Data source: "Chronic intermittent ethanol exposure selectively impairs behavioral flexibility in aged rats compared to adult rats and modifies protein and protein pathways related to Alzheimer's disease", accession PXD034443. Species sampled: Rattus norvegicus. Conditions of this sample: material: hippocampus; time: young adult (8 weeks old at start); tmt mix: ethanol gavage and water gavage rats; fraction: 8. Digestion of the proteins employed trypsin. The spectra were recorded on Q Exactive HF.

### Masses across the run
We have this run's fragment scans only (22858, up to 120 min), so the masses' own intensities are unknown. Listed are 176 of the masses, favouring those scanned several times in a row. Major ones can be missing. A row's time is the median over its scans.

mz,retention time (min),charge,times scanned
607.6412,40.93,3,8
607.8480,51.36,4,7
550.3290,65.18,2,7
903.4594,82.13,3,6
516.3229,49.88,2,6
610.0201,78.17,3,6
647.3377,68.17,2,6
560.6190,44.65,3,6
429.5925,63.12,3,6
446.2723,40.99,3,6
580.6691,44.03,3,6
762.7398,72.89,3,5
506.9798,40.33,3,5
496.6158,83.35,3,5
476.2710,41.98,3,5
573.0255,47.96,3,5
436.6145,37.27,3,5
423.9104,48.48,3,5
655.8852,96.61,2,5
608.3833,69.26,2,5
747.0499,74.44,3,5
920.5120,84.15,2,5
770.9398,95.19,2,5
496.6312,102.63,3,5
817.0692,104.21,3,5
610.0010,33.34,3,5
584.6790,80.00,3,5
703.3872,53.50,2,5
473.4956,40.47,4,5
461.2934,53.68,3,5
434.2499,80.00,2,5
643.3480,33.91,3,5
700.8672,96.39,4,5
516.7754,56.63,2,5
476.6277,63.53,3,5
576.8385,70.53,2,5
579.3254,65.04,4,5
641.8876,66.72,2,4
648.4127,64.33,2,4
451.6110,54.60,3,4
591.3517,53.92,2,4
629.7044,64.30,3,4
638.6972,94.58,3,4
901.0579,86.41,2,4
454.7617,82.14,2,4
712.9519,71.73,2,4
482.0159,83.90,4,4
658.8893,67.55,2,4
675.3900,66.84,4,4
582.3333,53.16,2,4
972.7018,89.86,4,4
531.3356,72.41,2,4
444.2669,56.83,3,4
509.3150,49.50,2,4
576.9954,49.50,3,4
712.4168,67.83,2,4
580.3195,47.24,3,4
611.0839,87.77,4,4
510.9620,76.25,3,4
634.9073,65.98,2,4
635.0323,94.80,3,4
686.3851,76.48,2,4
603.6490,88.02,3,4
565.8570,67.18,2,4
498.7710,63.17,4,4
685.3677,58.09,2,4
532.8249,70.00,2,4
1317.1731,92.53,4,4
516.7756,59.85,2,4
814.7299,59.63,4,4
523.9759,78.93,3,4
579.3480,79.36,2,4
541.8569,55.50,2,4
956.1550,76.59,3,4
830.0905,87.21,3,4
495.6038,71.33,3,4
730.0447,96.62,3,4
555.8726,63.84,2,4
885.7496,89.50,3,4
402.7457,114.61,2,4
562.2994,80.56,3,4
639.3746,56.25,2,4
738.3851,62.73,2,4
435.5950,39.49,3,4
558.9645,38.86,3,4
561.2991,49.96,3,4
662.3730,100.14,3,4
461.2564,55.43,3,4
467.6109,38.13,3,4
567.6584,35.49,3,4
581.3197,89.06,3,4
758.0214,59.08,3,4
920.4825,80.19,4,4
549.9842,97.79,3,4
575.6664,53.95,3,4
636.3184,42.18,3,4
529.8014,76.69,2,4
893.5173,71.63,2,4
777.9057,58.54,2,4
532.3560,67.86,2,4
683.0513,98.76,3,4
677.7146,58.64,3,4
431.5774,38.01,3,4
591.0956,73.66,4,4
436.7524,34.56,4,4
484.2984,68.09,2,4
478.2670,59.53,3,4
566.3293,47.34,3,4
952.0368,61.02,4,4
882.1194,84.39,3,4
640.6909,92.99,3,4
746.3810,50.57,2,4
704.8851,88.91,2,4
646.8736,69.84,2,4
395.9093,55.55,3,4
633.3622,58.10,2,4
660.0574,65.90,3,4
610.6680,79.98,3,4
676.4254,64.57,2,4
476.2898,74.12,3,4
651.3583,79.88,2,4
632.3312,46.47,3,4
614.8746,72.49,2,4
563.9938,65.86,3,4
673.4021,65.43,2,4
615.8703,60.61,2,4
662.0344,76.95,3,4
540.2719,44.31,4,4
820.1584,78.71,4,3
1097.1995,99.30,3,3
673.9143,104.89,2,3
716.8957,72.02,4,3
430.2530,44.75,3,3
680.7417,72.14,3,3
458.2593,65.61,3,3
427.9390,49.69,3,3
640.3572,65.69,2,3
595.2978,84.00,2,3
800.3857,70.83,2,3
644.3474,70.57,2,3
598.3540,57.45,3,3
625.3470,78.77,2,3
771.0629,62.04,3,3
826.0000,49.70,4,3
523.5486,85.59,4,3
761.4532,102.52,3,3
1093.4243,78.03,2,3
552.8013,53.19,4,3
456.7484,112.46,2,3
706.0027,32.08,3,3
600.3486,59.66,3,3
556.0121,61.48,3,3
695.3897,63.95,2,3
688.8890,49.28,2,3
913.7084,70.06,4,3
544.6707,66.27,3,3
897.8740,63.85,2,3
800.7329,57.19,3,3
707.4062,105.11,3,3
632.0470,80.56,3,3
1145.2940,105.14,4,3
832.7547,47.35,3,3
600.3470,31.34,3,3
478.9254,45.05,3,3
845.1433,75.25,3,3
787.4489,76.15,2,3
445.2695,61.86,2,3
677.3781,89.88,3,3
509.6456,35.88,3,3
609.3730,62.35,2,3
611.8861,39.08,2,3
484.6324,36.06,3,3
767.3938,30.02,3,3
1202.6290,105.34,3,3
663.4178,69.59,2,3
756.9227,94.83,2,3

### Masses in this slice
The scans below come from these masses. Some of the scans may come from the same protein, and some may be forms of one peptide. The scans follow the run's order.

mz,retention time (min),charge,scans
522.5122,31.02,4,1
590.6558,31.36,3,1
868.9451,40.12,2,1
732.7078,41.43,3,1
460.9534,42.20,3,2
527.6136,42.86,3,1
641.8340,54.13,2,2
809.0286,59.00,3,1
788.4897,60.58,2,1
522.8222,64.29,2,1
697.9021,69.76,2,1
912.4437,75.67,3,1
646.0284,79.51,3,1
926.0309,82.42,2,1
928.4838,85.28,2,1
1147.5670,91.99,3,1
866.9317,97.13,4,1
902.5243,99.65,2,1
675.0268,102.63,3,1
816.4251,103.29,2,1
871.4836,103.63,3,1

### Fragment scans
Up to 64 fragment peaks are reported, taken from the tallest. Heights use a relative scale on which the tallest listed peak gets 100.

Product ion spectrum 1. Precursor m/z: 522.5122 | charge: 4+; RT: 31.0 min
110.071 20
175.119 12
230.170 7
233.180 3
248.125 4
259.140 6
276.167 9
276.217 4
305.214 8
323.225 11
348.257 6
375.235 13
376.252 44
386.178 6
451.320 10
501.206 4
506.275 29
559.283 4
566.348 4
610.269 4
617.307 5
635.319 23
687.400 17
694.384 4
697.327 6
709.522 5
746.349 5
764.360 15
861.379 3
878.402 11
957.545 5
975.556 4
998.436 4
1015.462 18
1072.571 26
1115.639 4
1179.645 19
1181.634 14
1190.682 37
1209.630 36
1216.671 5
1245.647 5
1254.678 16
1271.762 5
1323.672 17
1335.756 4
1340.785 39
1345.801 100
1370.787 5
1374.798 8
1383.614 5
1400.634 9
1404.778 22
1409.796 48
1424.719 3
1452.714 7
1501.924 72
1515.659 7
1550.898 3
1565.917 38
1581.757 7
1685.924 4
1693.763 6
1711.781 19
Sequence: [TMTpro]-APVDNRDHNEEMVTR, probability 0.99
From: Secretogranin-1 (Chgb, O35314)
Explained peaks:
110.071 20 H immonium
175.119 12 y1
230.170 7 ?
233.180 3 ?
248.125 4 ?
259.140 6 y2-NH3
276.167 9 y2
276.217 4 ?
305.214 8 cleaved tag
323.225 11 ?
348.257 6 a1
375.235 13 y3
376.252 44 b1
386.178 6 internal-DNR
451.320 10 ?
501.206 4 internal-DNRD
506.275 29 y4
559.283 4 ?
566.348 4 ?
610.269 4 ?
617.307 5 y5-H2O
635.319 23 y5
687.400 17 b4
694.384 4 ?
697.327 6 internal-PVDNRD
709.522 5 ?
746.349 5 y6-H2O
764.360 15 y6
861.379 3 y7-NH3
878.402 11 y7
957.545 5 b6
975.556 4 ?
998.436 4 y8-NH3
1015.462 18 y8
1072.571 26 b7
1115.639 4 ?
1179.645 19 ?
1181.634 14 a8
1190.682 37 ?
1209.630 36 b8
1216.671 5 ?
1245.647 5 ?
1254.678 16 ?
1271.762 5 ?
1323.672 17 b9
1335.756 4 ?
1340.785 39 ?
1345.801 100 ?
1370.787 5 ?
1374.798 8 ?
1383.614 5 y11-NH3
1400.634 9 y11
1404.778 22 ?
1409.796 48 ?
1424.719 3 a10
1452.714 7 b10
1501.924 72 ?
1515.659 7 y12
1550.898 3 ?
1565.917 38 ?
1581.757 7 b11
1685.924 4 ?
1693.763 6 y14-H2O
1711.781 19 y14

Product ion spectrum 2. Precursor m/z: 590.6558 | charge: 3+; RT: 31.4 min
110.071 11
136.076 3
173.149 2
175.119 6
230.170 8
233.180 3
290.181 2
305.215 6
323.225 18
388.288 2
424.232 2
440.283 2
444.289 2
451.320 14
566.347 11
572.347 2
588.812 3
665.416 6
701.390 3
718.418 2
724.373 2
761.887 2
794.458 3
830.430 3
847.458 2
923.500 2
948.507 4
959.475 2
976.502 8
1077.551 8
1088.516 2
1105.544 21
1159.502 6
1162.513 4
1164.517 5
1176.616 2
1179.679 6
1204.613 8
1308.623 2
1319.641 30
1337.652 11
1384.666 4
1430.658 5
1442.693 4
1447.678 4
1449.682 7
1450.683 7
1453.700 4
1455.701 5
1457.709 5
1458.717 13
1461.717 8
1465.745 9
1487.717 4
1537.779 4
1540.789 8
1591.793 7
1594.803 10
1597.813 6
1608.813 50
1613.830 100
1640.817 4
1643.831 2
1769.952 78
Sequence: [TMTpro]-RQEEEEVDK[TMTpro], probability 0.99
From: G protein pathway suppressor 2 (Gps2, A0A8I6GLY5)
Explained peaks:
110.071 11 ?
136.076 3 ?
173.149 2 ?
175.119 6 ?
230.170 8 ?
233.180 3 ?
290.181 2 ?
305.215 6 cleaved tag
323.225 18 ?
388.288 2 ?
424.232 2 b4++
440.283 2 ?
444.289 2 ?
451.320 14 y1
566.347 11 y2
572.347 2 b2-NH3
588.812 3 ?
665.416 6 y3
701.390 3 b3-NH3
718.418 2 b3
724.373 2 ?
761.887 2 ?
794.458 3 y4
830.430 3 b4-NH3
847.458 2 b4
923.500 2 y5
948.507 4 a5
959.475 2 b5-NH3
976.502 8 b5
1077.551 8 a6
1088.516 2 b6-NH3
1105.544 21 b6
1159.502 6 ?
1162.513 4 ?
1164.517 5 ?
1176.616 2 a7
1179.679 6 ?
1204.613 8 b7
1308.623 2 ?
1319.641 30 b8
1337.652 11 ?
1384.666 4 ?
1430.658 5 ?
1442.693 4 ?
1447.678 4 ?
1449.682 7 ?
1450.683 7 ?
1453.700 4 ?
1455.701 5 ?
1457.709 5 ?
1458.717 13 ?
1461.717 8 ?
1465.745 9 ?
1487.717 4 ?
1537.779 4 ?
1540.789 8 ?
1591.793 7 ?
1594.803 10 ?
1597.813 6 ?
1608.813 50 ?
1613.830 100 ?
1640.817 4 ?
1643.831 2 ?
1769.952 78 precursor

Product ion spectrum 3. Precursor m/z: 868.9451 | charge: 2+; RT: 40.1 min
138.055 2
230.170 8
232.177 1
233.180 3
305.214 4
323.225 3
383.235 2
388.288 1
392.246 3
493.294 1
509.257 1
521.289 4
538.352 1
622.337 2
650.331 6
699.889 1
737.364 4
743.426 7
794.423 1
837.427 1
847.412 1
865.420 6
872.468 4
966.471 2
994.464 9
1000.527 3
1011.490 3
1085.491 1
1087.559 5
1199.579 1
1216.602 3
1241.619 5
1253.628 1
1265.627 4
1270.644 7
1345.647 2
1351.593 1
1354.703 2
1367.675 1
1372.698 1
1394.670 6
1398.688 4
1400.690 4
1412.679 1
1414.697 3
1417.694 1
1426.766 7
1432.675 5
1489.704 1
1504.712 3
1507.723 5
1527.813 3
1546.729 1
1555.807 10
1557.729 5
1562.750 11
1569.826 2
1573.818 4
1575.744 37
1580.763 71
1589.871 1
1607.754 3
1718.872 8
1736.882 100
Sequence: [TMTpro]-SEESQEK[TMTpro]EY, probability 0.99
From: Secretogranin-1 (Chgb, O35314)
Explained peaks:
138.055 2 ?
230.170 8 ?
232.177 1 ?
233.180 3 ?
305.214 4 cleaved tag
323.225 3 ?
383.235 2 ?
388.288 1 ?
392.246 3 b1
493.294 1 a2
509.257 1 ?
521.289 4 b2
538.352 1 ?
622.337 2 a3
650.331 6 b3
699.889 1 ?
737.364 4 b4
743.426 7 y3
794.423 1 ?
837.427 1 a5
847.412 1 b5-H2O
865.420 6 b5
872.468 4 y4
966.471 2 a6
994.464 9 b6
1000.527 3 y5
1011.490 3 ?
1085.491 1 ?
1087.559 5 y6
1199.579 1 y7-NH3
1216.602 3 y7
1241.619 5 ?
1253.628 1 ?
1265.627 4 ?
1270.644 7 ?
1345.647 2 y8
1351.593 1 ?
1354.703 2 ?
1367.675 1 ?
1372.698 1 ?
1394.670 6 ?
1398.688 4 ?
1400.690 4 ?
1412.679 1 ?
1414.697 3 ?
1417.694 1 ?
1426.766 7 b7
1432.675 5 ?
1489.704 1 ?
1504.712 3 ?
1507.723 5 ?
1527.813 3 a8
1546.729 1 ?
1555.807 10 b8
1557.729 5 ?
1562.750 11 ?
1569.826 2 ?
1573.818 4 ?
1575.744 37 ?
1580.763 71 ?
1589.871 1 ?
1607.754 3 ?
1718.872 8 ?
1736.882 100 precursor

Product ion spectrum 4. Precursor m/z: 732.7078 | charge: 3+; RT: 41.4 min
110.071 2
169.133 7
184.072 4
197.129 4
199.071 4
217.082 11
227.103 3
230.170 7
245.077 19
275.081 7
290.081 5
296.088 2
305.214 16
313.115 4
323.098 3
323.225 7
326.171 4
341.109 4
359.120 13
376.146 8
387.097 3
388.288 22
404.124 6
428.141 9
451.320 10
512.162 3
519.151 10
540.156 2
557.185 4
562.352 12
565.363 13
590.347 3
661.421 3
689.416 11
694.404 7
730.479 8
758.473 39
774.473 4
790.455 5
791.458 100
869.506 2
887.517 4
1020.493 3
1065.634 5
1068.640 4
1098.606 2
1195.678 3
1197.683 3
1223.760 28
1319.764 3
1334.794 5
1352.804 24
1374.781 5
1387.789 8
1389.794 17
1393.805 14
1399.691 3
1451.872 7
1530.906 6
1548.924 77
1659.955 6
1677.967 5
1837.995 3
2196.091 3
Sequence: DENC[Carbamidomethyl]EPVEK[TMTpro]PENK[TMTpro], probability 0.99
From: Family with sequence similarity 114, member A2 (Fam114a2, A0ABK0LAK6)
Explained peaks:
110.071 2 ?
169.133 7 internal-PV-CO
184.072 4 ?
197.129 4 internal-PV
199.071 4 ?
217.082 11 a2
227.103 3 internal-EP
230.170 7 ?
245.077 19 b2
275.081 7 internal-NC[Carbamidomethyl]
290.081 5 internal-C[Carbamidomethyl]E
296.088 2 ?
305.214 16 cleaved tag
313.115 4 ?
323.098 3 ?
323.225 7 ?
326.171 4 internal-EPV
341.109 4 b3-H2O
359.120 13 b3
376.146 8 ?
387.097 3 ?
388.288 22 ?
404.124 6 internal-ENC[Carbamidomethyl]
428.141 9 ?
451.320 10 y1
512.162 3 ?
519.151 10 b4
540.156 2 ?
557.185 4 ?
562.352 12 internal-EK[TMTpro]
565.363 13 y2
590.347 3 ?
661.421 3 internal-VEK[TMTpro]
689.416 11 ?
694.404 7 y3
730.479 8 ?
758.473 39 internal-PVEK[TMTpro]
774.473 4 ?
790.455 5 ?
791.458 100 y4
869.506 2 ?
887.517 4 ?
1020.493 3 ?
1065.634 5 ?
1068.640 4 ?
1098.606 2 ?
1195.678 3 ?
1197.683 3 ?
1223.760 28 y5
1319.764 3 ?
1334.794 5 y6-H2O
1352.804 24 y6
1374.781 5 ?
1387.789 8 ?
1389.794 17 ?
1393.805 14 ?
1399.691 3 ?
1451.872 7 y7
1530.906 6 y8-H2O
1548.924 77 y8
1659.955 6 y9-H2O
1677.967 5 y9
1837.995 3 y10
2196.091 3 ?

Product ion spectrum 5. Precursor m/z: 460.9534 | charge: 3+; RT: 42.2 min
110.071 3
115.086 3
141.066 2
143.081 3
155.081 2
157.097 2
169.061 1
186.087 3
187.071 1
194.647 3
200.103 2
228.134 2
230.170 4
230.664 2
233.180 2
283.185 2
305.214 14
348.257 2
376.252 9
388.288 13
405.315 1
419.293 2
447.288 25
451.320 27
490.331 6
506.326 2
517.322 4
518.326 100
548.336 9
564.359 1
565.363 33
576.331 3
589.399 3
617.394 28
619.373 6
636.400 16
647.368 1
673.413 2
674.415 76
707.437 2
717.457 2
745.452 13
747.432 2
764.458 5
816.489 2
Sequence: [TMTpro]-AAAVGAANK[TMTpro], probability 0.99
From: Vinculin (Vcl, P85972)
Explained peaks:
110.071 3 ?
115.086 3 internal-AA-CO
141.066 2 ?
143.081 3 internal-AA
155.081 2 ?
157.097 2 internal-VG
169.061 1 ?
186.087 3 internal-AN
187.071 1 ?
194.647 3 ?
200.103 2 internal-GAA
228.134 2 internal-AVG
230.170 4 ?
230.664 2 ?
233.180 2 ?
283.185 2 y2++
305.214 14 cleaved tag
348.257 2 a1
376.252 9 b1
388.288 13 ?
405.315 1 ?
419.293 2 a2
447.288 25 b2
451.320 27 y1
490.331 6 a3
506.326 2 ?
517.322 4 ?
518.326 100 b3
548.336 9 y2-NH3
564.359 1 ?
565.363 33 y2
576.331 3 ?
589.399 3 a4
617.394 28 b4
619.373 6 y3-NH3
636.400 16 y3
647.368 1 ?
673.413 2 ?
674.415 76 b5
707.437 2 y4
717.457 2 a6
745.452 13 b6
747.432 2 y5-NH3
764.458 5 y5
816.489 2 b7

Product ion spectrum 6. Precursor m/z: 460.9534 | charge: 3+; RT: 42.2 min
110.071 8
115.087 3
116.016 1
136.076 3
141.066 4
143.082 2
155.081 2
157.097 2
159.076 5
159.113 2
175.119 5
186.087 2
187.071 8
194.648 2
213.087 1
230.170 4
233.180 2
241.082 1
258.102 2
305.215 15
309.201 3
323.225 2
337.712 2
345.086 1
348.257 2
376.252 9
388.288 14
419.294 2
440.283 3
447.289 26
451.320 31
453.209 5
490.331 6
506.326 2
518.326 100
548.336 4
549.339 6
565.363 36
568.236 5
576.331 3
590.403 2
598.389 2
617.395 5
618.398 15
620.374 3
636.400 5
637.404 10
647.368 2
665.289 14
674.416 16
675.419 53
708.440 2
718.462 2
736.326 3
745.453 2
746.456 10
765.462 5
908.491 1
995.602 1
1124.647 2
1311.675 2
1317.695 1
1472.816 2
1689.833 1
Same precursor as scan 5 and at about the same time. Recurring here: that scan's b2, b3, b4, b5, b6, y1, y2 and y3.
Sequence: [TMTpro]-AAAVGAANK[TMTpro], probability 0.99
From: Vinculin (Vcl, P85972)
Explained peaks:
110.071 8 ?
115.087 3 internal-AA-CO
116.016 1 ?
136.076 3 ?
141.066 4 ?
143.082 2 internal-AA
155.081 2 ?
157.097 2 internal-VG
159.076 5 ?
159.113 2 ?
175.119 5 ?
186.087 2 internal-AN
187.071 8 ?
194.648 2 ?
213.087 1 ?
230.170 4 ?
233.180 2 ?
241.082 1 ?
258.102 2 ?
305.215 15 cleaved tag
309.201 3 ?
323.225 2 ?
337.712 2 ?
345.086 1 ?
348.257 2 a1
376.252 9 b1
388.288 14 ?
419.294 2 a2
440.283 3 ?
447.289 26 b2
451.320 31 y1
453.209 5 ?
490.331 6 a3
506.326 2 ?
518.326 100 b3
548.336 4 y2-NH3
549.339 6 ?
565.363 36 y2
568.236 5 ?
576.331 3 ?
590.403 2 ?
598.389 2 ?
617.395 5 b4
618.398 15 ?
620.374 3 ?
636.400 5 y3
637.404 10 ?
647.368 2 ?
665.289 14 ?
674.416 16 b5
675.419 53 ?
708.440 2 ?
718.462 2 ?
736.326 3 ?
745.453 2 b6
746.456 10 ?
765.462 5 ?
908.491 1 ?
995.602 1 ?
1124.647 2 ?
1311.675 2 ?
1317.695 1 ?
1472.816 2 ?
1689.833 1 ?

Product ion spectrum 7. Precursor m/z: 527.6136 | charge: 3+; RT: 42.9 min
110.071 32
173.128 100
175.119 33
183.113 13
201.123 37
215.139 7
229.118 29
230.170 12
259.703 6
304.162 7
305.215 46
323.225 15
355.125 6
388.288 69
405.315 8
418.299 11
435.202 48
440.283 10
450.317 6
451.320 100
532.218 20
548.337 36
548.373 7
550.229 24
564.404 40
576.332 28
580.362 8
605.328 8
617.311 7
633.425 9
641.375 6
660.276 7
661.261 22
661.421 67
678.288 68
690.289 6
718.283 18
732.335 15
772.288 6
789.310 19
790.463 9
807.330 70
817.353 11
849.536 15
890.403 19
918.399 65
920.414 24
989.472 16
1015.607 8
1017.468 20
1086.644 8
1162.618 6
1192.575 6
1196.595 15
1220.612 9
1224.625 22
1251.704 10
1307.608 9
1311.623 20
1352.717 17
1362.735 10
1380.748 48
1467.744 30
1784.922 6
Sequence: IDK[TMTpro]LEQDMER, probability 0.99
From: Zinc finger CCCH domain-containing protein 15 (Zc3h15, Q6U6G5)
Explained peaks:
110.071 32 ?
173.128 100 ?
175.119 33 y1
183.113 13 ?
201.123 37 a2
215.139 7 ?
229.118 29 b2
230.170 12 ?
259.703 6 ?
304.162 7 y2
305.215 46 cleaved tag
323.225 15 ?
355.125 6 ?
388.288 69 ?
405.315 8 ?
418.299 11 ?
435.202 48 y3
440.283 10 ?
450.317 6 ?
451.320 100 ?
532.218 20 y4-H2O
548.337 36 ?
548.373 7 ?
550.229 24 y4
564.404 40 ?
576.332 28 ?
580.362 8 ?
605.328 8 ?
617.311 7 ?
633.425 9 a3
641.375 6 ?
660.276 7 y5-H2O
661.261 22 y5-NH3
661.421 67 b3
678.288 68 y5
690.289 6 ?
718.283 18 ?
732.335 15 ?
772.288 6 ?
789.310 19 ?
790.463 9 internal-DK[TMTpro]LE
807.330 70 y6
817.353 11 ?
849.536 15 ?
890.403 19 ?
918.399 65 ?
920.414 24 y7
989.472 16 ?
1015.607 8 ?
1017.468 20 ?
1086.644 8 ?
1162.618 6 ?
1192.575 6 ?
1196.595 15 ?
1220.612 9 ?
1224.625 22 ?
1251.704 10 ?
1307.608 9 ?
1311.623 20 ?
1352.717 17 y8
1362.735 10 ?
1380.748 48 ?
1467.744 30 y9
1784.922 6 ?

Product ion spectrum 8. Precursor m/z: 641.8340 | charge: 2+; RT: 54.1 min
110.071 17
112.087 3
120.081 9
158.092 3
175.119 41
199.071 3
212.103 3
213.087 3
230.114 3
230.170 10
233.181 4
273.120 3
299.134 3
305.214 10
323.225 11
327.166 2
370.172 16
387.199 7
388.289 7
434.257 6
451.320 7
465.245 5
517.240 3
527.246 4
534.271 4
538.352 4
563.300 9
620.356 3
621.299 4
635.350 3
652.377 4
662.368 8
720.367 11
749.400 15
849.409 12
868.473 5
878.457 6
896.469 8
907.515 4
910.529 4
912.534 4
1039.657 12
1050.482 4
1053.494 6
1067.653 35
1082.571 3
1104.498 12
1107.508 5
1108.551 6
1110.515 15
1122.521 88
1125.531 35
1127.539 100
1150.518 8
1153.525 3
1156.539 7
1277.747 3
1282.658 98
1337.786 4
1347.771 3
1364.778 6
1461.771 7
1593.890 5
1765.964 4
Sequence: [TMTpro]-EEVSFPDR, probability 0.99
From: Secretogranin-1 (Chgb, O35314)
Explained peaks:
110.071 17 ?
112.087 3 R-NH3 immonium
120.081 9 F immonium
158.092 3 y1-NH3
175.119 41 y1
199.071 3 ?
212.103 3 ?
213.087 3 ?
230.114 3 ?
230.170 10 ?
233.181 4 ?
273.120 3 y2-NH3
299.134 3 ?
305.214 10 cleaved tag
323.225 11 ?
327.166 2 ?
370.172 16 y3-NH3
387.199 7 y3
388.289 7 ?
434.257 6 b1
451.320 7 ?
465.245 5 ?
517.240 3 y4-NH3
527.246 4 ?
534.271 4 y4
538.352 4 ?
563.300 9 b2
620.356 3 ?
621.299 4 y5
635.350 3 ?
652.377 4 ?
662.368 8 b3
720.367 11 y6
749.400 15 b4
849.409 12 y7
868.473 5 a5
878.457 6 b5-H2O
896.469 8 b5
907.515 4 ?
910.529 4 ?
912.534 4 ?
1039.657 12 ?
1050.482 4 ?
1053.494 6 ?
1067.653 35 ?
1082.571 3 ?
1104.498 12 ?
1107.508 5 ?
1108.551 6 b7
1110.515 15 ?
1122.521 88 ?
1125.531 35 ?
1127.539 100 ?
1150.518 8 ?
1153.525 3 ?
1156.539 7 ?
1277.747 3 ?
1282.658 98 precursor
1337.786 4 ?
1347.771 3 ?
1364.778 6 ?
1461.771 7 ?
1593.890 5 ?
1765.964 4 ?

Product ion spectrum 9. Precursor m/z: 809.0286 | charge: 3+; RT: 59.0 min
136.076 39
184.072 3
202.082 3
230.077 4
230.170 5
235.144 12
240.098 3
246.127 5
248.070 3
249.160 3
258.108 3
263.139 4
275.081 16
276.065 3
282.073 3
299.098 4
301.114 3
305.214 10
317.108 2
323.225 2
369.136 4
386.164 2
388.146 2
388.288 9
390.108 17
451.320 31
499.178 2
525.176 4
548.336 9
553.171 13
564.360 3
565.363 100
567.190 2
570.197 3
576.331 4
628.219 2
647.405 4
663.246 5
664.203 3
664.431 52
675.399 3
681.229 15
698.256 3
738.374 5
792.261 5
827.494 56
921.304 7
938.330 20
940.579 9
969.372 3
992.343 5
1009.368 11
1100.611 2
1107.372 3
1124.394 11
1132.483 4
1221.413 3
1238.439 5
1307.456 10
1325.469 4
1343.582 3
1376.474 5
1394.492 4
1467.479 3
Sequence: NC[Carbamidomethyl]DYQQEADNSC[Carbamidomethyl]IYVNK[TMTpro], probability 0.99
From: RNA polymerase II subunit I (Polr2i, M0RCG9)
Explained peaks:
136.076 39 Y immonium
184.072 3 internal-NS-H2O
202.082 3 internal-NS
230.077 4 internal-DN
230.170 5 ?
235.144 12 internal-YV-CO
240.098 3 internal-QE-H2O
246.127 5 ?
248.070 3 internal-SC[Carbamidomethyl]
249.160 3 ?
258.108 3 internal-QE
263.139 4 internal-YV
275.081 16 b2
276.065 3 internal-C[Carbamidomethyl]D
282.073 3 ?
299.098 4 internal-DNS-H2O
301.114 3 internal-ADN
305.214 10 cleaved tag
317.108 2 internal-DNS
323.225 2 ?
369.136 4 ?
386.164 2 internal-QQE
388.146 2 internal-ADNS
388.288 9 ?
390.108 17 b3
451.320 31 y1
499.178 2 ?
525.176 4 a4
548.336 9 y2-NH3
553.171 13 b4
564.360 3 ?
565.363 100 y2
567.190 2 internal-C[Carbamidomethyl]DYQ
570.197 3 ?
576.331 4 ?
628.219 2 ?
647.405 4 y3-NH3
663.246 5 ?
664.203 3 b5-NH3
664.431 52 y3
675.399 3 ?
681.229 15 b5
698.256 3 ?
738.374 5 ?
792.261 5 b6-NH3
827.494 56 y4
921.304 7 b7-NH3
938.330 20 b7
940.579 9 y5
969.372 3 ?
992.343 5 b8-NH3
1009.368 11 b8
1100.611 2 y6
1107.372 3 b9-NH3
1124.394 11 b9
1132.483 4 ?
1221.413 3 b10-NH3
1238.439 5 b10
1307.456 10 b11-H2O
1325.469 4 b11
1343.582 3 ?
1376.474 5 ?
1394.492 4 ?
1467.479 3 b12-H2O

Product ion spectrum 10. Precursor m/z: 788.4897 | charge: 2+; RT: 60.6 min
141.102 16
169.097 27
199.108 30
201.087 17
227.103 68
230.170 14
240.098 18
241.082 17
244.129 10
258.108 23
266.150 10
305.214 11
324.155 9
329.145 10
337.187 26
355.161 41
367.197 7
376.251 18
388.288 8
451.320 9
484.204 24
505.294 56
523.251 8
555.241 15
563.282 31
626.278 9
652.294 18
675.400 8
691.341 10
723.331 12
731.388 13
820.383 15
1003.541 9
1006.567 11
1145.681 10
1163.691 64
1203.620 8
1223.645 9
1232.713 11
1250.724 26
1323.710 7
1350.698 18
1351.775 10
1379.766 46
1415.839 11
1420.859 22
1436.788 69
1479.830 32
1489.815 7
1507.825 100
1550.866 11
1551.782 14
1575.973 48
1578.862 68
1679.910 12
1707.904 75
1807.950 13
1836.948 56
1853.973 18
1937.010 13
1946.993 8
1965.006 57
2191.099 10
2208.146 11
Sequence: [TMTpro]-ELQIHSLK[TMTpro], probability 0.40; none of these, probability 0.60
From: Family with sequence similarity 169, member A (Fam169a, A0A8I6G2A6), if the peptide is right
Explained peaks:
141.102 16 ?
169.097 27 ?
199.108 30 ?
201.087 17 ?
227.103 68 ?
230.170 14 ?
240.098 18 ?
241.082 17 ?
244.129 10 ?
258.108 23 ?
266.150 10 ?
305.214 11 cleaved tag
324.155 9 ?
329.145 10 ?
337.187 26 ?
355.161 41 ?
367.197 7 ?
376.251 18 ?
388.288 8 ?
451.320 9 y1
484.204 24 ?
505.294 56 ?
523.251 8 ?
555.241 15 ?
563.282 31 ?
626.278 9 ?
652.294 18 ?
675.400 8 b3
691.341 10 ?
723.331 12 ?
731.388 13 ?
820.383 15 ?
1003.541 9 ?
1006.567 11 ?
1145.681 10 ?
1163.691 64 ?
1203.620 8 ?
1223.645 9 ?
1232.713 11 ?
1250.724 26 ?
1323.710 7 ?
1350.698 18 ?
1351.775 10 ?
1379.766 46 ?
1415.839 11 ?
1420.859 22 ?
1436.788 69 ?
1479.830 32 ?
1489.815 7 ?
1507.825 100 ?
1550.866 11 ?
1551.782 14 ?
1575.973 48 precursor
1578.862 68 ?
1679.910 12 ?
1707.904 75 ?
1807.950 13 ?
1836.948 56 ?
1853.973 18 ?
1937.010 13 ?
1946.993 8 ?
1965.006 57 ?
2191.099 10 ?
2208.146 11 ?

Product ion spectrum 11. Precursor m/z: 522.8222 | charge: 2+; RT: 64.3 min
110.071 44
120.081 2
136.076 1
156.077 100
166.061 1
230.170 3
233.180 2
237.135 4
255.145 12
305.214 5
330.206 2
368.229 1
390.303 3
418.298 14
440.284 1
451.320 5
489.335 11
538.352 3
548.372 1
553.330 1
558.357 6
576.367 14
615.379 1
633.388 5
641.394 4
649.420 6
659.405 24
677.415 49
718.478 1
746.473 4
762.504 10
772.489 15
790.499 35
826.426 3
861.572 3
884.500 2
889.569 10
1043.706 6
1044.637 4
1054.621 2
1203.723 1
Sequence: [TMTpro]-LASTLVH, probability 0.98
From: Clathrin heavy chain 1 (Cltc, P11442)
Explained peaks:
110.071 44 H immonium
120.081 2 ?
136.076 1 ?
156.077 100 y1
166.061 1 ?
230.170 3 ?
233.180 2 ?
237.135 4 y2-H2O
255.145 12 y2
305.214 5 cleaved tag
330.206 2 ?
368.229 1 y3
390.303 3 a1
418.298 14 b1
440.284 1 ?
451.320 5 ?
489.335 11 b2
538.352 3 ?
548.372 1 a3
553.330 1 ?
558.357 6 b3-H2O
576.367 14 b3
615.379 1 ?
633.388 5 ?
641.394 4 ?
649.420 6 a4
659.405 24 b4-H2O
677.415 49 b4
718.478 1 ?
746.473 4 ?
762.504 10 a5
772.489 15 b5-H2O
790.499 35 b5
826.426 3 ?
861.572 3 a6
884.500 2 ?
889.569 10 b6
1043.706 6 ?
1044.637 4 precursor
1054.621 2 ?
1203.723 1 ?

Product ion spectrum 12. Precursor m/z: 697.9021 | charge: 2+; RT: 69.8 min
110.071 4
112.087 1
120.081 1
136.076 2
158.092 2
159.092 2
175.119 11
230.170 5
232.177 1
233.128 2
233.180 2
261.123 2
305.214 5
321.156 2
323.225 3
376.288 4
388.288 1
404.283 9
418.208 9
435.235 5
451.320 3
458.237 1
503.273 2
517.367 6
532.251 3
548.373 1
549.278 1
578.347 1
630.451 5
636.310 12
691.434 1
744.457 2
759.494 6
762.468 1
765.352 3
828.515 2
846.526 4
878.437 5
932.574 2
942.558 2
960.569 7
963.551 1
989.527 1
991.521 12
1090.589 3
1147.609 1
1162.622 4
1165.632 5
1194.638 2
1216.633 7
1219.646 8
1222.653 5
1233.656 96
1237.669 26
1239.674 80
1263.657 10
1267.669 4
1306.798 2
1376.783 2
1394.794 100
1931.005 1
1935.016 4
Sequence: [TMTpro]-VLLESNPYR, probability 0.99
From: Clathrin heavy chain 1 (Cltc, P11442)
Explained peaks:
110.071 4 ?
112.087 1 R-NH3 immonium
120.081 1 ?
136.076 2 Y immonium
158.092 2 y1-NH3
159.092 2 ?
175.119 11 y1
230.170 5 ?
232.177 1 ?
233.128 2 ?
233.180 2 ?
261.123 2 ?
305.214 5 cleaved tag
321.156 2 y2-NH3
323.225 3 ?
376.288 4 a1
388.288 1 ?
404.283 9 b1
418.208 9 y3-NH3
435.235 5 y3
451.320 3 ?
458.237 1 ?
503.273 2 ?
517.367 6 b2
532.251 3 y4-NH3
548.373 1 ?
549.278 1 y4
578.347 1 ?
630.451 5 b3
636.310 12 y5
691.434 1 ?
744.457 2 ?
759.494 6 b4
762.468 1 ?
765.352 3 y6
828.515 2 b5-H2O
846.526 4 b5
878.437 5 y7
932.574 2 a6
942.558 2 b6-H2O
960.569 7 b6
963.551 1 ?
989.527 1 ?
991.521 12 y8
1090.589 3 ?
1147.609 1 ?
1162.622 4 ?
1165.632 5 ?
1194.638 2 ?
1216.633 7 ?
1219.646 8 ?
1222.653 5 ?
1233.656 96 ?
1237.669 26 ?
1239.674 80 ?
1263.657 10 ?
1267.669 4 ?
1306.798 2 ?
1376.783 2 ?
1394.794 100 precursor
1931.005 1 ?
1935.016 4 ?

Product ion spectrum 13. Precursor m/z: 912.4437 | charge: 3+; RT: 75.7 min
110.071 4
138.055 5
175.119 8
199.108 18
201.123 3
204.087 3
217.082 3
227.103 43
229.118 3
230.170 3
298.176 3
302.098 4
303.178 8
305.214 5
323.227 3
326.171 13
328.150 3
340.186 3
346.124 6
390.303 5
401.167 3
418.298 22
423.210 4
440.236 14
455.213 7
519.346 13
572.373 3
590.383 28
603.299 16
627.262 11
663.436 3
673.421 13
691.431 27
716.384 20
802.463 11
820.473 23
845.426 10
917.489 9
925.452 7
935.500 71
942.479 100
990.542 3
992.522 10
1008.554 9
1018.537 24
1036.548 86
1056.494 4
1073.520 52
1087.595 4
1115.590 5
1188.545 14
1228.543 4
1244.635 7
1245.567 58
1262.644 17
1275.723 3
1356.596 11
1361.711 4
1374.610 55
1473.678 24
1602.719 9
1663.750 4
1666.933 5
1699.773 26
Sequence: [TMTpro]-ITATEDTPEVEGDMPELYHQR, probability 0.99
From: KIF-binding protein (Kifbp, Q4G074)
Explained peaks:
110.071 4 H immonium
138.055 5 ?
175.119 8 y1
199.108 18 internal-TP
201.123 3 internal-EV-CO
204.087 3 ?
217.082 3 internal-DT
227.103 43 internal-PE
229.118 3 internal-EV
230.170 3 ?
298.176 3 ?
302.098 4 internal-EGD
303.178 8 y2
305.214 5 cleaved tag
323.227 3 ?
326.171 13 internal-PEV
328.150 3 internal-TPE
340.186 3 internal-PEL
346.124 6 internal-TED
390.303 5 a1
401.167 3 internal-VEGD
418.298 22 b1
423.210 4 ?
440.236 14 y3
455.213 7 internal-PEVE
519.346 13 b2
572.373 3 b3-H2O
590.383 28 b3
603.299 16 y4
627.262 11 internal-PEVEGD
663.436 3 a4
673.421 13 b4-H2O
691.431 27 b4
716.384 20 y5
802.463 11 b5-H2O
820.473 23 b5
845.426 10 y6
917.489 9 b6-H2O
925.452 7 y7-NH3
935.500 71 b6
942.479 100 y7
990.542 3 ?
992.522 10 ?
1008.554 9 a7
1018.537 24 b7-H2O
1036.548 86 b7
1056.494 4 y8-NH3
1073.520 52 y8
1087.595 4 ?
1115.590 5 b8-H2O
1188.545 14 y9
1228.543 4 y10-NH3
1244.635 7 b9-H2O
1245.567 58 y10
1262.644 17 b9
1275.723 3 ?
1356.596 11 y11-H2O
1361.711 4 b10
1374.610 55 y11
1473.678 24 y12
1602.719 9 y13
1663.750 4 ?
1666.933 5 ?
1699.773 26 y14

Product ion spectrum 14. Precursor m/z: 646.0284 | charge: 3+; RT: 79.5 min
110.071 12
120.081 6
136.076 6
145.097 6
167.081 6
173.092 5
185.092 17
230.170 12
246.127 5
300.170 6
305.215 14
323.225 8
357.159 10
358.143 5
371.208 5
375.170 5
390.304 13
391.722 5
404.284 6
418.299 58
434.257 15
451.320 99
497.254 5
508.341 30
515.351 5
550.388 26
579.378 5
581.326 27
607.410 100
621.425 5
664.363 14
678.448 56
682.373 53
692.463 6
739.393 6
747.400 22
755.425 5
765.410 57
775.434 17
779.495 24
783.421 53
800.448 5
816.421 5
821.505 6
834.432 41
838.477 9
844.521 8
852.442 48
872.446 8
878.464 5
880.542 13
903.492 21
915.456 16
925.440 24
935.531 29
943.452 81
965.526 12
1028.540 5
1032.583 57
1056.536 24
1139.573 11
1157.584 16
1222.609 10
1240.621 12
Sequence: [TMTpro]-EFTTC[Carbamidomethyl]LTTAGVK[TMTpro], probability 0.99
From: Family with sequence similarity 114, member A2 (Fam114a2, A0ABK0LAK6)
Explained peaks:
110.071 12 ?
120.081 6 F immonium
136.076 6 ?
145.097 6 internal-TA-CO
167.081 6 ?
173.092 5 internal-TA
185.092 17 ?
230.170 12 ?
246.127 5 ?
300.170 6 ?
305.215 14 cleaved tag
323.225 8 ?
357.159 10 internal-TC[Carbamidomethyl]L-H2O
358.143 5 ?
371.208 5 ?
375.170 5 internal-TC[Carbamidomethyl]L
390.304 13 ?
391.722 5 ?
404.284 6 ?
418.299 58 ?
434.257 15 b1
451.320 99 y1
497.254 5 ?
508.341 30 ?
515.351 5 ?
550.388 26 y2
579.378 5 ?
581.326 27 b2
607.410 100 y3
621.425 5 ?
664.363 14 b3-H2O
678.448 56 y4
682.373 53 b3
692.463 6 ?
739.393 6 ?
747.400 22 ?
755.425 5 a4
765.410 57 b4-H2O
775.434 17 ?
779.495 24 y5
783.421 53 b4
800.448 5 ?
816.421 5 ?
821.505 6 ?
834.432 41 ?
838.477 9 ?
844.521 8 ?
852.442 48 ?
872.446 8 ?
878.464 5 ?
880.542 13 y6
903.492 21 ?
915.456 16 a5
925.440 24 b5-H2O
935.531 29 ?
943.452 81 b5
965.526 12 ?
1028.540 5 a6
1032.583 57 ?
1056.536 24 b6
1139.573 11 b7-H2O
1157.584 16 b7
1222.609 10 ?
1240.621 12 b8-H2O

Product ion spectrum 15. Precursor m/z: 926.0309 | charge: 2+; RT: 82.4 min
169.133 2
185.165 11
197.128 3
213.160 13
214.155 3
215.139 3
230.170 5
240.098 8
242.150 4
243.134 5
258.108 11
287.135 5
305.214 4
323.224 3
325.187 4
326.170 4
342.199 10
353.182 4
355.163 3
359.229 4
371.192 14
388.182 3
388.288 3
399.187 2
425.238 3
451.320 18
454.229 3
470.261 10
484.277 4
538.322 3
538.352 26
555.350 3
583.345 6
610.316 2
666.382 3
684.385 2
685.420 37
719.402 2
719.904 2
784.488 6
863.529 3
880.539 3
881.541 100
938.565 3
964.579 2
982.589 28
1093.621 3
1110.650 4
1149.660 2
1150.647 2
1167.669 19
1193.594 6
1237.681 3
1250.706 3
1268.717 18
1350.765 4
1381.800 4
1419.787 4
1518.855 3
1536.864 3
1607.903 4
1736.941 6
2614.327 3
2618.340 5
Sequence: VLEQLTGQTPVFSK[TMTpro], probability 0.99
From: Large ribosomal subunit protein uL5 (Rpl11, P62914)
Explained peaks:
169.133 2 internal-PV-CO
185.165 11 a2
197.128 3 internal-PV
213.160 13 b2
214.155 3 internal-QL-CO
215.139 3 internal-LT
230.170 5 ?
240.098 8 internal-EQ-H2O
242.150 4 internal-QL
243.134 5 internal-LE
258.108 11 internal-EQ
287.135 5 internal-TGQ
305.214 4 cleaved tag
323.224 3 ?
325.187 4 ?
326.170 4 ?
342.199 10 b3
353.182 4 internal-LEQ-H2O
355.163 3 ?
359.229 4 ?
371.192 14 internal-LEQ
388.182 3 internal-TGQT
388.288 3 ?
399.187 2 ?
425.238 3 ?
451.320 18 y1
454.229 3 ?
470.261 10 b4
484.277 4 internal-LEQL
538.322 3 ?
538.352 26 y2
555.350 3 a5
583.345 6 b5
610.316 2 ?
666.382 3 b6-H2O
684.385 2 ?
685.420 37 y3
719.402 2 ?
719.904 2 ?
784.488 6 y4
863.529 3 y5-H2O
880.539 3 ?
881.541 100 y5
938.565 3 ?
964.579 2 y6-H2O
982.589 28 y6
1093.621 3 y7-NH3
1110.650 4 y7
1149.660 2 y8-H2O
1150.647 2 y8-NH3
1167.669 19 y8
1193.594 6 ?
1237.681 3 ?
1250.706 3 y9-H2O
1268.717 18 y9
1350.765 4 ?
1381.800 4 y10
1419.787 4 ?
1518.855 3 ?
1536.864 3 ?
1607.903 4 ?
1736.941 6 ?
2614.327 3 ?
2618.340 5 ?

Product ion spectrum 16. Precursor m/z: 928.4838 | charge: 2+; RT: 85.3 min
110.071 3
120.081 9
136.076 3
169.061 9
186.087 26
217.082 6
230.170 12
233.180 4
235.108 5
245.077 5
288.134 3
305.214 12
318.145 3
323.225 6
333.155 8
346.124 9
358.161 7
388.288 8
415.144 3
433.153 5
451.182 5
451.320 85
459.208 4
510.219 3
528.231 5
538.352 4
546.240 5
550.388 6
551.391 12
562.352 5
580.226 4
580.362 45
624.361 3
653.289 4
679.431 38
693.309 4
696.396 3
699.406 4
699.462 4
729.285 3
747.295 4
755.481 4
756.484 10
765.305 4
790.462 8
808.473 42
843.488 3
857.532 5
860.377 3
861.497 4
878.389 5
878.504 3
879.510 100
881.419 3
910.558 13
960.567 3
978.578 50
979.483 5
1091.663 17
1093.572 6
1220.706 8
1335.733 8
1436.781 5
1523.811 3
Sequence: GQFSTDELVAEVEK[TMTpro], probability 0.99
From: Clathrin heavy chain 1 (Cltc, P11442)
Explained peaks:
110.071 3 ?
120.081 9 F immonium
136.076 3 ?
169.061 9 b2-NH3
186.087 26 b2
217.082 6 internal-TD
230.170 12 ?
233.180 4 ?
235.108 5 internal-FS
245.077 5 internal-DE
288.134 3 ?
305.214 12 cleaved tag
318.145 3 ?
323.225 6 ?
333.155 8 b3
346.124 9 internal-TDE
358.161 7 internal-DEL
388.288 8 ?
415.144 3 ?
433.153 5 internal-STDE
451.182 5 internal-FSTD
451.320 85 y1
459.208 4 internal-TDEL
510.219 3 ?
528.231 5 ?
538.352 4 ?
546.240 5 ?
550.388 6 ?
551.391 12 ?
562.352 5 y2-H2O
580.226 4 ?
580.362 45 y2
624.361 3 ?
653.289 4 ?
679.431 38 y3
693.309 4 ?
696.396 3 ?
699.406 4 ?
699.462 4 ?
729.285 3 ?
747.295 4 b7-H2O
755.481 4 ?
756.484 10 ?
765.305 4 b7
790.462 8 y4-H2O
808.473 42 y4
843.488 3 ?
857.532 5 ?
860.377 3 b8-H2O
861.497 4 y5-H2O
878.389 5 b8
878.504 3 ?
879.510 100 y5
881.419 3 ?
910.558 13 ?
960.567 3 y6-H2O
978.578 50 y6
979.483 5 ?
1091.663 17 y7
1093.572 6 ?
1220.706 8 y8
1335.733 8 y9
1436.781 5 y10
1523.811 3 y11

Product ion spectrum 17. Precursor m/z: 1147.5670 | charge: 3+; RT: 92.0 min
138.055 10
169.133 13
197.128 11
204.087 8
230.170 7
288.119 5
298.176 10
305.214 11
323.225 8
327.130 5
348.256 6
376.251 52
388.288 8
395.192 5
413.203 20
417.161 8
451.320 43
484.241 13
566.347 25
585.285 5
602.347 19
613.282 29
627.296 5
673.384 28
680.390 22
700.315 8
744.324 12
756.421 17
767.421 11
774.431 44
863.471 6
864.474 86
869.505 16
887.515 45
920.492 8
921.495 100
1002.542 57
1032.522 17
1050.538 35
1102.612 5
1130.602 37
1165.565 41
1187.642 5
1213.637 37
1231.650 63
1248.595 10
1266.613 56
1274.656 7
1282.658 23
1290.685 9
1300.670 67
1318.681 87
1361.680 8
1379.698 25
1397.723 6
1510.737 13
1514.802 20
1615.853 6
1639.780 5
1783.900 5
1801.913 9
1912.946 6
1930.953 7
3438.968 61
Sequence: [TMTpro]-APEATLDQTSPVTDAEMLTDEGPSNDK[TMTpro], probability 0.99
From: Family with sequence similarity 169, member A (Fam169a, A0A8I6G2A6)
Explained peaks:
138.055 10 ?
169.133 13 internal-PV-CO
197.128 11 internal-PV
204.087 8 ?
230.170 7 ?
288.119 5 internal-TDA
298.176 10 internal-PVT
305.214 11 cleaved tag
323.225 8 ?
327.130 5 ?
348.256 6 a1
376.251 52 b1
388.288 8 ?
395.192 5 ?
413.203 20 internal-PVTD
417.161 8 internal-TDAE
451.320 43 y1
484.241 13 internal-PVTDA
566.347 25 y2
585.285 5 ?
602.347 19 b3
613.282 29 internal-PVTDAE
627.296 5 internal-PEATLD
673.384 28 b4
680.390 22 y3
700.315 8 ?
744.324 12 ?
756.421 17 b5-H2O
767.421 11 y4
774.431 44 b5
863.471 6 ?
864.474 86 y5
869.505 16 b6-H2O
887.515 45 b6
920.492 8 ?
921.495 100 y6
1002.542 57 b7
1032.522 17 y7-H2O
1050.538 35 y7
1102.612 5 a8
1130.602 37 b8
1165.565 41 y8
1187.642 5 ?
1213.637 37 b9-H2O
1231.650 63 b9
1248.595 10 y9-H2O
1266.613 56 y9
1274.656 7 ?
1282.658 23 ?
1290.685 9 a10
1300.670 67 b10-H2O
1318.681 87 b10
1361.680 8 y10-H2O
1379.698 25 y10
1397.723 6 b11-H2O
1510.737 13 y11
1514.802 20 b12
1615.853 6 b13
1639.780 5 y12
1783.900 5 b15-H2O
1801.913 9 b15
1912.946 6 b16-H2O
1930.953 7 b16
3438.968 61 ?

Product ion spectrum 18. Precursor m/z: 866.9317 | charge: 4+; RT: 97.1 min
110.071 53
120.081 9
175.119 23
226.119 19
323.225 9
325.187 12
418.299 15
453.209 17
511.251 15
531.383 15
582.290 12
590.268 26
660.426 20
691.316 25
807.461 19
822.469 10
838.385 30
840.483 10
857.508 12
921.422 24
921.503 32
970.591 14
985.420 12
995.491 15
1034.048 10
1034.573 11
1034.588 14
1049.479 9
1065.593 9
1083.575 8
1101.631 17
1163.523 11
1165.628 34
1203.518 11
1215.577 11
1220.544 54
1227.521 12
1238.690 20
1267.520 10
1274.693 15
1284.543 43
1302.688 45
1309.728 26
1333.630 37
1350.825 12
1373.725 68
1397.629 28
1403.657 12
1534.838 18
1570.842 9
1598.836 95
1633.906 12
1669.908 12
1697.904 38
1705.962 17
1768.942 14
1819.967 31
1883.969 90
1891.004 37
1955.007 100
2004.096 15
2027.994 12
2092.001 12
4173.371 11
Sequence: [TMTpro]-LLEM[Oxidation]NLMHAPQVADAILGNQM[Oxidation]FTHYDR, probability 0.99
From: Clathrin heavy chain 1 (Cltc, P11442)
Explained peaks:
110.071 53 H immonium
120.081 9 F immonium
175.119 23 y1
226.119 19 internal-PQ
323.225 9 ?
325.187 12 internal-PQV
418.299 15 b1
453.209 17 y3
511.251 15 internal-PQVAD
531.383 15 b2
582.290 12 internal-PQVADA
590.268 26 y4
660.426 20 b3
691.316 25 y5
807.461 19 b4
822.469 10 ?
838.385 30 y6
840.483 10 ?
857.508 12 b5-CH4SO
921.422 24 y7-CH4SO
921.503 32 b5
970.591 14 b6-CH4SO
985.420 12 y7
995.491 15 ?
1034.048 10 ?
1034.573 11 ?
1034.588 14 b6
1049.479 9 y8-CH4SO
1065.593 9 ?
1083.575 8 ?
1101.631 17 b7-CH4SO
1163.523 11 y9-CH4SO
1165.628 34 b7
1203.518 11 ?
1215.577 11 ?
1220.544 54 y10-CH4SO
1227.521 12 y9
1238.690 20 b8-CH4SO
1267.520 10 y10-NH3
1274.693 15 a8
1284.543 43 y10
1302.688 45 b8
1309.728 26 b9-CH4SO
1333.630 37 y11-CH4SO
1350.825 12 ?
1373.725 68 b9
1397.629 28 y11
1403.657 12 ?
1534.838 18 b11-CH4SO
1570.842 9 a11
1598.836 95 b11
1633.906 12 b12-CH4SO
1669.908 12 a12
1697.904 38 b12
1705.962 17 ?
1768.942 14 b13
1819.967 31 b14-CH4SO
1883.969 90 b14
1891.004 37 b15-CH4SO
1955.007 100 b15
2004.096 15 b16-CH4SO
2027.994 12 y18-CH4SO
2092.001 12 y18
4173.371 11 ?

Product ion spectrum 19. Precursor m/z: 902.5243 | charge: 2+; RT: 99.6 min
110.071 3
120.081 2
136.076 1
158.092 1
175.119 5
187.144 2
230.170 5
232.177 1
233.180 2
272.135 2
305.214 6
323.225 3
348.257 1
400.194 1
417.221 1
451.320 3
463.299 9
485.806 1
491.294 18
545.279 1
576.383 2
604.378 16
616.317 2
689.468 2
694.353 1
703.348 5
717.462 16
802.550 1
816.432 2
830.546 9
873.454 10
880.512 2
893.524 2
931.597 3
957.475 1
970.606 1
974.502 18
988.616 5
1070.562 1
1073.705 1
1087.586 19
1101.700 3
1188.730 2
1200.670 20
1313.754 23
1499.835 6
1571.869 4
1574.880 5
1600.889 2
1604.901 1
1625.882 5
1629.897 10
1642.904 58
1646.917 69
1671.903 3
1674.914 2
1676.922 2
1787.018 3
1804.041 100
Sequence: [TMTpro]-WLLLTGISAQQNR, probability 0.99
From: Clathrin heavy chain 1 (Cltc, P11442)
Explained peaks:
110.071 3 ?
120.081 2 ?
136.076 1 ?
158.092 1 y1-NH3
175.119 5 y1
187.144 2 ?
230.170 5 ?
232.177 1 ?
233.180 2 ?
272.135 2 y2-NH3
305.214 6 cleaved tag
323.225 3 ?
348.257 1 ?
400.194 1 y3-NH3
417.221 1 y3
451.320 3 ?
463.299 9 a1
485.806 1 ?
491.294 18 b1
545.279 1 y4
576.383 2 a2
604.378 16 b2
616.317 2 y5
689.468 2 a3
694.353 1 ?
703.348 5 y6
717.462 16 b3
802.550 1 a4
816.432 2 y7
830.546 9 b4
873.454 10 y8
880.512 2 ?
893.524 2 precursor-H2O++
931.597 3 b5
957.475 1 y9-NH3
970.606 1 b6-H2O
974.502 18 y9
988.616 5 b6
1070.562 1 y10-NH3
1073.705 1 a7
1087.586 19 y10
1101.700 3 b7
1188.730 2 b8
1200.670 20 y11
1313.754 23 y12
1499.835 6 ?
1571.869 4 ?
1574.880 5 ?
1600.889 2 ?
1604.901 1 ?
1625.882 5 ?
1629.897 10 ?
1642.904 58 ?
1646.917 69 ?
1671.903 3 ?
1674.914 2 ?
1676.922 2 ?
1787.018 3 ?
1804.041 100 precursor

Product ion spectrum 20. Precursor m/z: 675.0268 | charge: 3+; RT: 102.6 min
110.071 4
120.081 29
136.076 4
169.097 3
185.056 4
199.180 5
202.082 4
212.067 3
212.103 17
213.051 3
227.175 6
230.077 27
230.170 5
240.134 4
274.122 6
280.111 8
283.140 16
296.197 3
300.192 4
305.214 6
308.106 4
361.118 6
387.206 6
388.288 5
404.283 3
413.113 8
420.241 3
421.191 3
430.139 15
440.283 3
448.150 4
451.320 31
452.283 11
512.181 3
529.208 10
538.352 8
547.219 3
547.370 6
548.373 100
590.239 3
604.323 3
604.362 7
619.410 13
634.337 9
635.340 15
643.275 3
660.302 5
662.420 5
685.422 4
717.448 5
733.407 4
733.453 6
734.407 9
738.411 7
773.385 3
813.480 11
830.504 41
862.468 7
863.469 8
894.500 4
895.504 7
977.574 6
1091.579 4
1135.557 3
Sequence: DNMSVILIC[Carbamidomethyl]FPNAPK[TMTpro], probability 0.99
From: Protein phosphatase 1A (Ppm1a, P20650)
Explained peaks:
110.071 4 ?
120.081 29 F immonium
136.076 4 ?
169.097 3 internal-AP
185.056 4 ?
199.180 5 internal-IL-CO
202.082 4 a2
212.067 3 b2-H2O
212.103 17 internal-PN
213.051 3 b2-NH3
227.175 6 internal-IL
230.077 27 b2
230.170 5 ?
240.134 4 ?
274.122 6 internal-IC[Carbamidomethyl]
280.111 8 internal-C[Carbamidomethyl]F-CO
283.140 16 internal-PNA
296.197 3 ?
300.192 4 internal-SVI
305.214 6 cleaved tag
308.106 4 internal-C[Carbamidomethyl]F
361.118 6 b3
387.206 6 internal-LIC[Carbamidomethyl]
388.288 5 ?
404.283 3 ?
413.113 8 ?
420.241 3 ?
421.191 3 internal-IC[Carbamidomethyl]F
430.139 15 b4-H2O
440.283 3 ?
448.150 4 b4
451.320 31 y1
452.283 11 ?
512.181 3 ?
529.208 10 b5-H2O
538.352 8 ?
547.219 3 b5
547.370 6 ?
548.373 100 y2
590.239 3 ?
604.323 3 ?
604.362 7 ?
619.410 13 y3
634.337 9 ?
635.340 15 ?
643.275 3 b6-NH3
660.302 5 b6
662.420 5 ?
685.422 4 ?
717.448 5 ?
733.407 4 ?
733.453 6 y4
734.407 9 ?
738.411 7 ?
773.385 3 b7
813.480 11 y5-NH3
830.504 41 y5
862.468 7 ?
863.469 8 ?
894.500 4 ?
895.504 7 ?
977.574 6 y6
1091.579 4 ?
1135.557 3 ?

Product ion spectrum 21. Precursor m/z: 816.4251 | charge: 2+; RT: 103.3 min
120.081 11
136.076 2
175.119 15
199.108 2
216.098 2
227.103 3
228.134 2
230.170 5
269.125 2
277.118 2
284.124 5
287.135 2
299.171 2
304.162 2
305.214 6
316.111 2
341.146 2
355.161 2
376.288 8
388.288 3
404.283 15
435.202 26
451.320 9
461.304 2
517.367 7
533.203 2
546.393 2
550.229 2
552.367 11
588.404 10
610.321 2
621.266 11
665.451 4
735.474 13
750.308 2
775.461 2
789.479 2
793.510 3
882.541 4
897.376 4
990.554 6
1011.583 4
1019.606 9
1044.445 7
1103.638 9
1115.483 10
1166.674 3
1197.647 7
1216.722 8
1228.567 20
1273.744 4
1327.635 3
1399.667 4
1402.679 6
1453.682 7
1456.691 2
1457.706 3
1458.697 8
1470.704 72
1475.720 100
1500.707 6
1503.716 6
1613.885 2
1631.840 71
Sequence: [TMTpro]-VLAFFEADMER, probability 0.99
From: KIF-binding protein (Kifbp, Q4G074)
Explained peaks:
120.081 11 F immonium
136.076 2 ?
175.119 15 y1
199.108 2 ?
216.098 2 ?
227.103 3 ?
228.134 2 ?
230.170 5 ?
269.125 2 ?
277.118 2 ?
284.124 5 ?
287.135 2 y2-NH3
299.171 2 ?
304.162 2 y2
305.214 6 cleaved tag
316.111 2 ?
341.146 2 ?
355.161 2 ?
376.288 8 a1
388.288 3 ?
404.283 15 b1
435.202 26 y3
451.320 9 ?
461.304 2 ?
517.367 7 b2
533.203 2 y4-NH3
546.393 2 ?
550.229 2 y4
552.367 11 ?
588.404 10 b3
610.321 2 ?
621.266 11 y5
665.451 4 ?
735.474 13 b4
750.308 2 y6
775.461 2 ?
789.479 2 ?
793.510 3 ?
882.541 4 b5
897.376 4 y7
990.554 6 ?
1011.583 4 b6
1019.606 9 ?
1044.445 7 y8
1103.638 9 ?
1115.483 10 y9
1166.674 3 ?
1197.647 7 b8
1216.722 8 ?
1228.567 20 y10
1273.744 4 ?
1327.635 3 ?
1399.667 4 ?
1402.679 6 ?
1453.682 7 ?
1456.691 2 ?
1457.706 3 ?
1458.697 8 ?
1470.704 72 ?
1475.720 100 ?
1500.707 6 ?
1503.716 6 ?
1613.885 2 ?
1631.840 71 precursor

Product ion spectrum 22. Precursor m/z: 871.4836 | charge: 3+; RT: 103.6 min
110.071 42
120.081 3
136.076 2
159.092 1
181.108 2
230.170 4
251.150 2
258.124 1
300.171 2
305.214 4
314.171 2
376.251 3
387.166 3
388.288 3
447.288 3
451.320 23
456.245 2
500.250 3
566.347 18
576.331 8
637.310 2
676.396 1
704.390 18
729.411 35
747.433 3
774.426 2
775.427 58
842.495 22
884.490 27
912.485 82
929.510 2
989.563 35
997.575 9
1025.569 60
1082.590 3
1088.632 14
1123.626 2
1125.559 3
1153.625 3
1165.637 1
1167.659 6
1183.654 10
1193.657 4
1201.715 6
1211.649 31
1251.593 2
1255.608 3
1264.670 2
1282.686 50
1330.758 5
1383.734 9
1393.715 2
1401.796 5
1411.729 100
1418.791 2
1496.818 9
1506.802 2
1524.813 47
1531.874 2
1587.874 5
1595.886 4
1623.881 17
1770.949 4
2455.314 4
Sequence: [TMTpro]-AAEQAHLWAELVFLYDK[TMTpro], probability 0.99
From: Clathrin heavy chain 1 (Cltc, P11442)
Explained peaks:
110.071 42 H immonium
120.081 3 F immonium
136.076 2 Y immonium
159.092 1 W immonium
181.108 2 ?
230.170 4 ?
251.150 2 internal-HL
258.124 1 internal-WA
300.171 2 internal-LW
305.214 4 cleaved tag
314.171 2 internal-AEL
376.251 3 b1
387.166 3 internal-WAE
388.288 3 ?
447.288 3 b2
451.320 23 y1
456.245 2 ?
500.250 3 internal-LWAE
566.347 18 y2
576.331 8 b3
637.310 2 ?
676.396 1 a4
704.390 18 b4
729.411 35 y3
747.433 3 a5
774.426 2 ?
775.427 58 b5
842.495 22 y4
884.490 27 a6
912.485 82 b6
929.510 2 ?
989.563 35 y5
997.575 9 a7
1025.569 60 b7
1082.590 3 ?
1088.632 14 y6
1123.626 2 ?
1125.559 3 ?
1153.625 3 ?
1165.637 1 ?
1167.659 6 ?
1183.654 10 a8
1193.657 4 ?
1201.715 6 y7
1211.649 31 b8
1251.593 2 ?
1255.608 3 ?
1264.670 2 b9-H2O
1282.686 50 b9
1330.758 5 y8
1383.734 9 a10
1393.715 2 b10-H2O
1401.796 5 y9
1411.729 100 b10
1418.791 2 ?
1496.818 9 a11
1506.802 2 b11-H2O
1524.813 47 b11
1531.874 2 ?
1587.874 5 y10
1595.886 4 a12
1623.881 17 b12
1770.949 4 b13
2455.314 4 ?

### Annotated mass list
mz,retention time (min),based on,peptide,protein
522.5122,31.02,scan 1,[TMTpro]-APVDNRDHNEEMVTR,Chgb
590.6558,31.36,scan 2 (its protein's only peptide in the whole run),[TMTpro]-RQEEEEVDK[TMTpro],Gps2 (rests on one peptide)
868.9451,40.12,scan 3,[TMTpro]-SEESQEK[TMTpro]EY,Chgb
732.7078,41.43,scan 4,DENC[Carbamidomethyl]EPVEK[TMTpro]PENK[TMTpro],Fam114a2
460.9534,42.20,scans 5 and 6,[TMTpro]-AAAVGAANK[TMTpro],Vcl
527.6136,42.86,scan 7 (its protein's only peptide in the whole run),IDK[TMTpro]LEQDMER,Zc3h15 (rests on one peptide)
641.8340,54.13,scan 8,[TMTpro]-EEVSFPDR,Chgb
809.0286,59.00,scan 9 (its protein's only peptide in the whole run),NC[Carbamidomethyl]DYQQEADNSC[Carbamidomethyl]IYVNK[TMTpro],Polr2i (rests on one peptide)
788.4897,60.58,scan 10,[TMTpro]-ELQIHSLK[TMTpro] (only a guess),"Fam169a, if the peptide is right"
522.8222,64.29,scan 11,[TMTpro]-LASTLVH,Cltc
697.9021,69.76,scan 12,[TMTpro]-VLLESNPYR,Cltc
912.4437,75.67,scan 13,[TMTpro]-ITATEDTPEVEGDMPELYHQR,Kifbp
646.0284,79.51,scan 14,[TMTpro]-EFTTC[Carbamidomethyl]LTTAGVK[TMTpro],Fam114a2
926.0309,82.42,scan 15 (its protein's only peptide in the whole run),VLEQLTGQTPVFSK[TMTpro],Rpl11 (rests on one peptide)
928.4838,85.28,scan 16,GQFSTDELVAEVEK[TMTpro],Cltc
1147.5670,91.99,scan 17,[TMTpro]-APEATLDQTSPVTDAEMLTDEGPSNDK[TMTpro],Fam169a
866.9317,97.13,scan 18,[TMTpro]-LLEM[Oxidation]NLMHAPQVADAILGNQM[Oxidation]FTHYDR,Cltc
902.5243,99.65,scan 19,[TMTpro]-WLLLTGISAQQNR,Cltc
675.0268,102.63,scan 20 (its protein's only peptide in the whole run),DNMSVILIC[Carbamidomethyl]FPNAPK[TMTpro],Ppm1a (rests on one peptide)
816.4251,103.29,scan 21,[TMTpro]-VLAFFEADMER,Kifbp
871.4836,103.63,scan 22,[TMTpro]-AAEQAHLWAELVFLYDK[TMTpro],Cltc

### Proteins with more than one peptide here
- Scans 1, 3 and 8: 3 peptides of Secretogranin-1 (Chgb, O35314). These scans cover residues 21-35, 372-380 and 492-499 of its 675 residues.
- Scans 4 and 14: 2 peptides of Family with sequence similarity 114, member A2 (Fam114a2, A0ABK0LAK6). These scans cover residues 29-41 and 432-443 of its 499 residues.
- Scans 11, 12, 16, 18, 19 and 22: 6 peptides of Clathrin heavy chain 1 (Cltc, P11442). These scans cover residues 164-176, 584-610, 838-851, 959-967, 1227-1233 and 1351-1367 of its 1675 residues.
- Scans 13 and 21: 2 peptides of KIF-binding protein (Kifbp, Q4G074). These scans cover residues 282-302 and 428-438 of its 617 residues.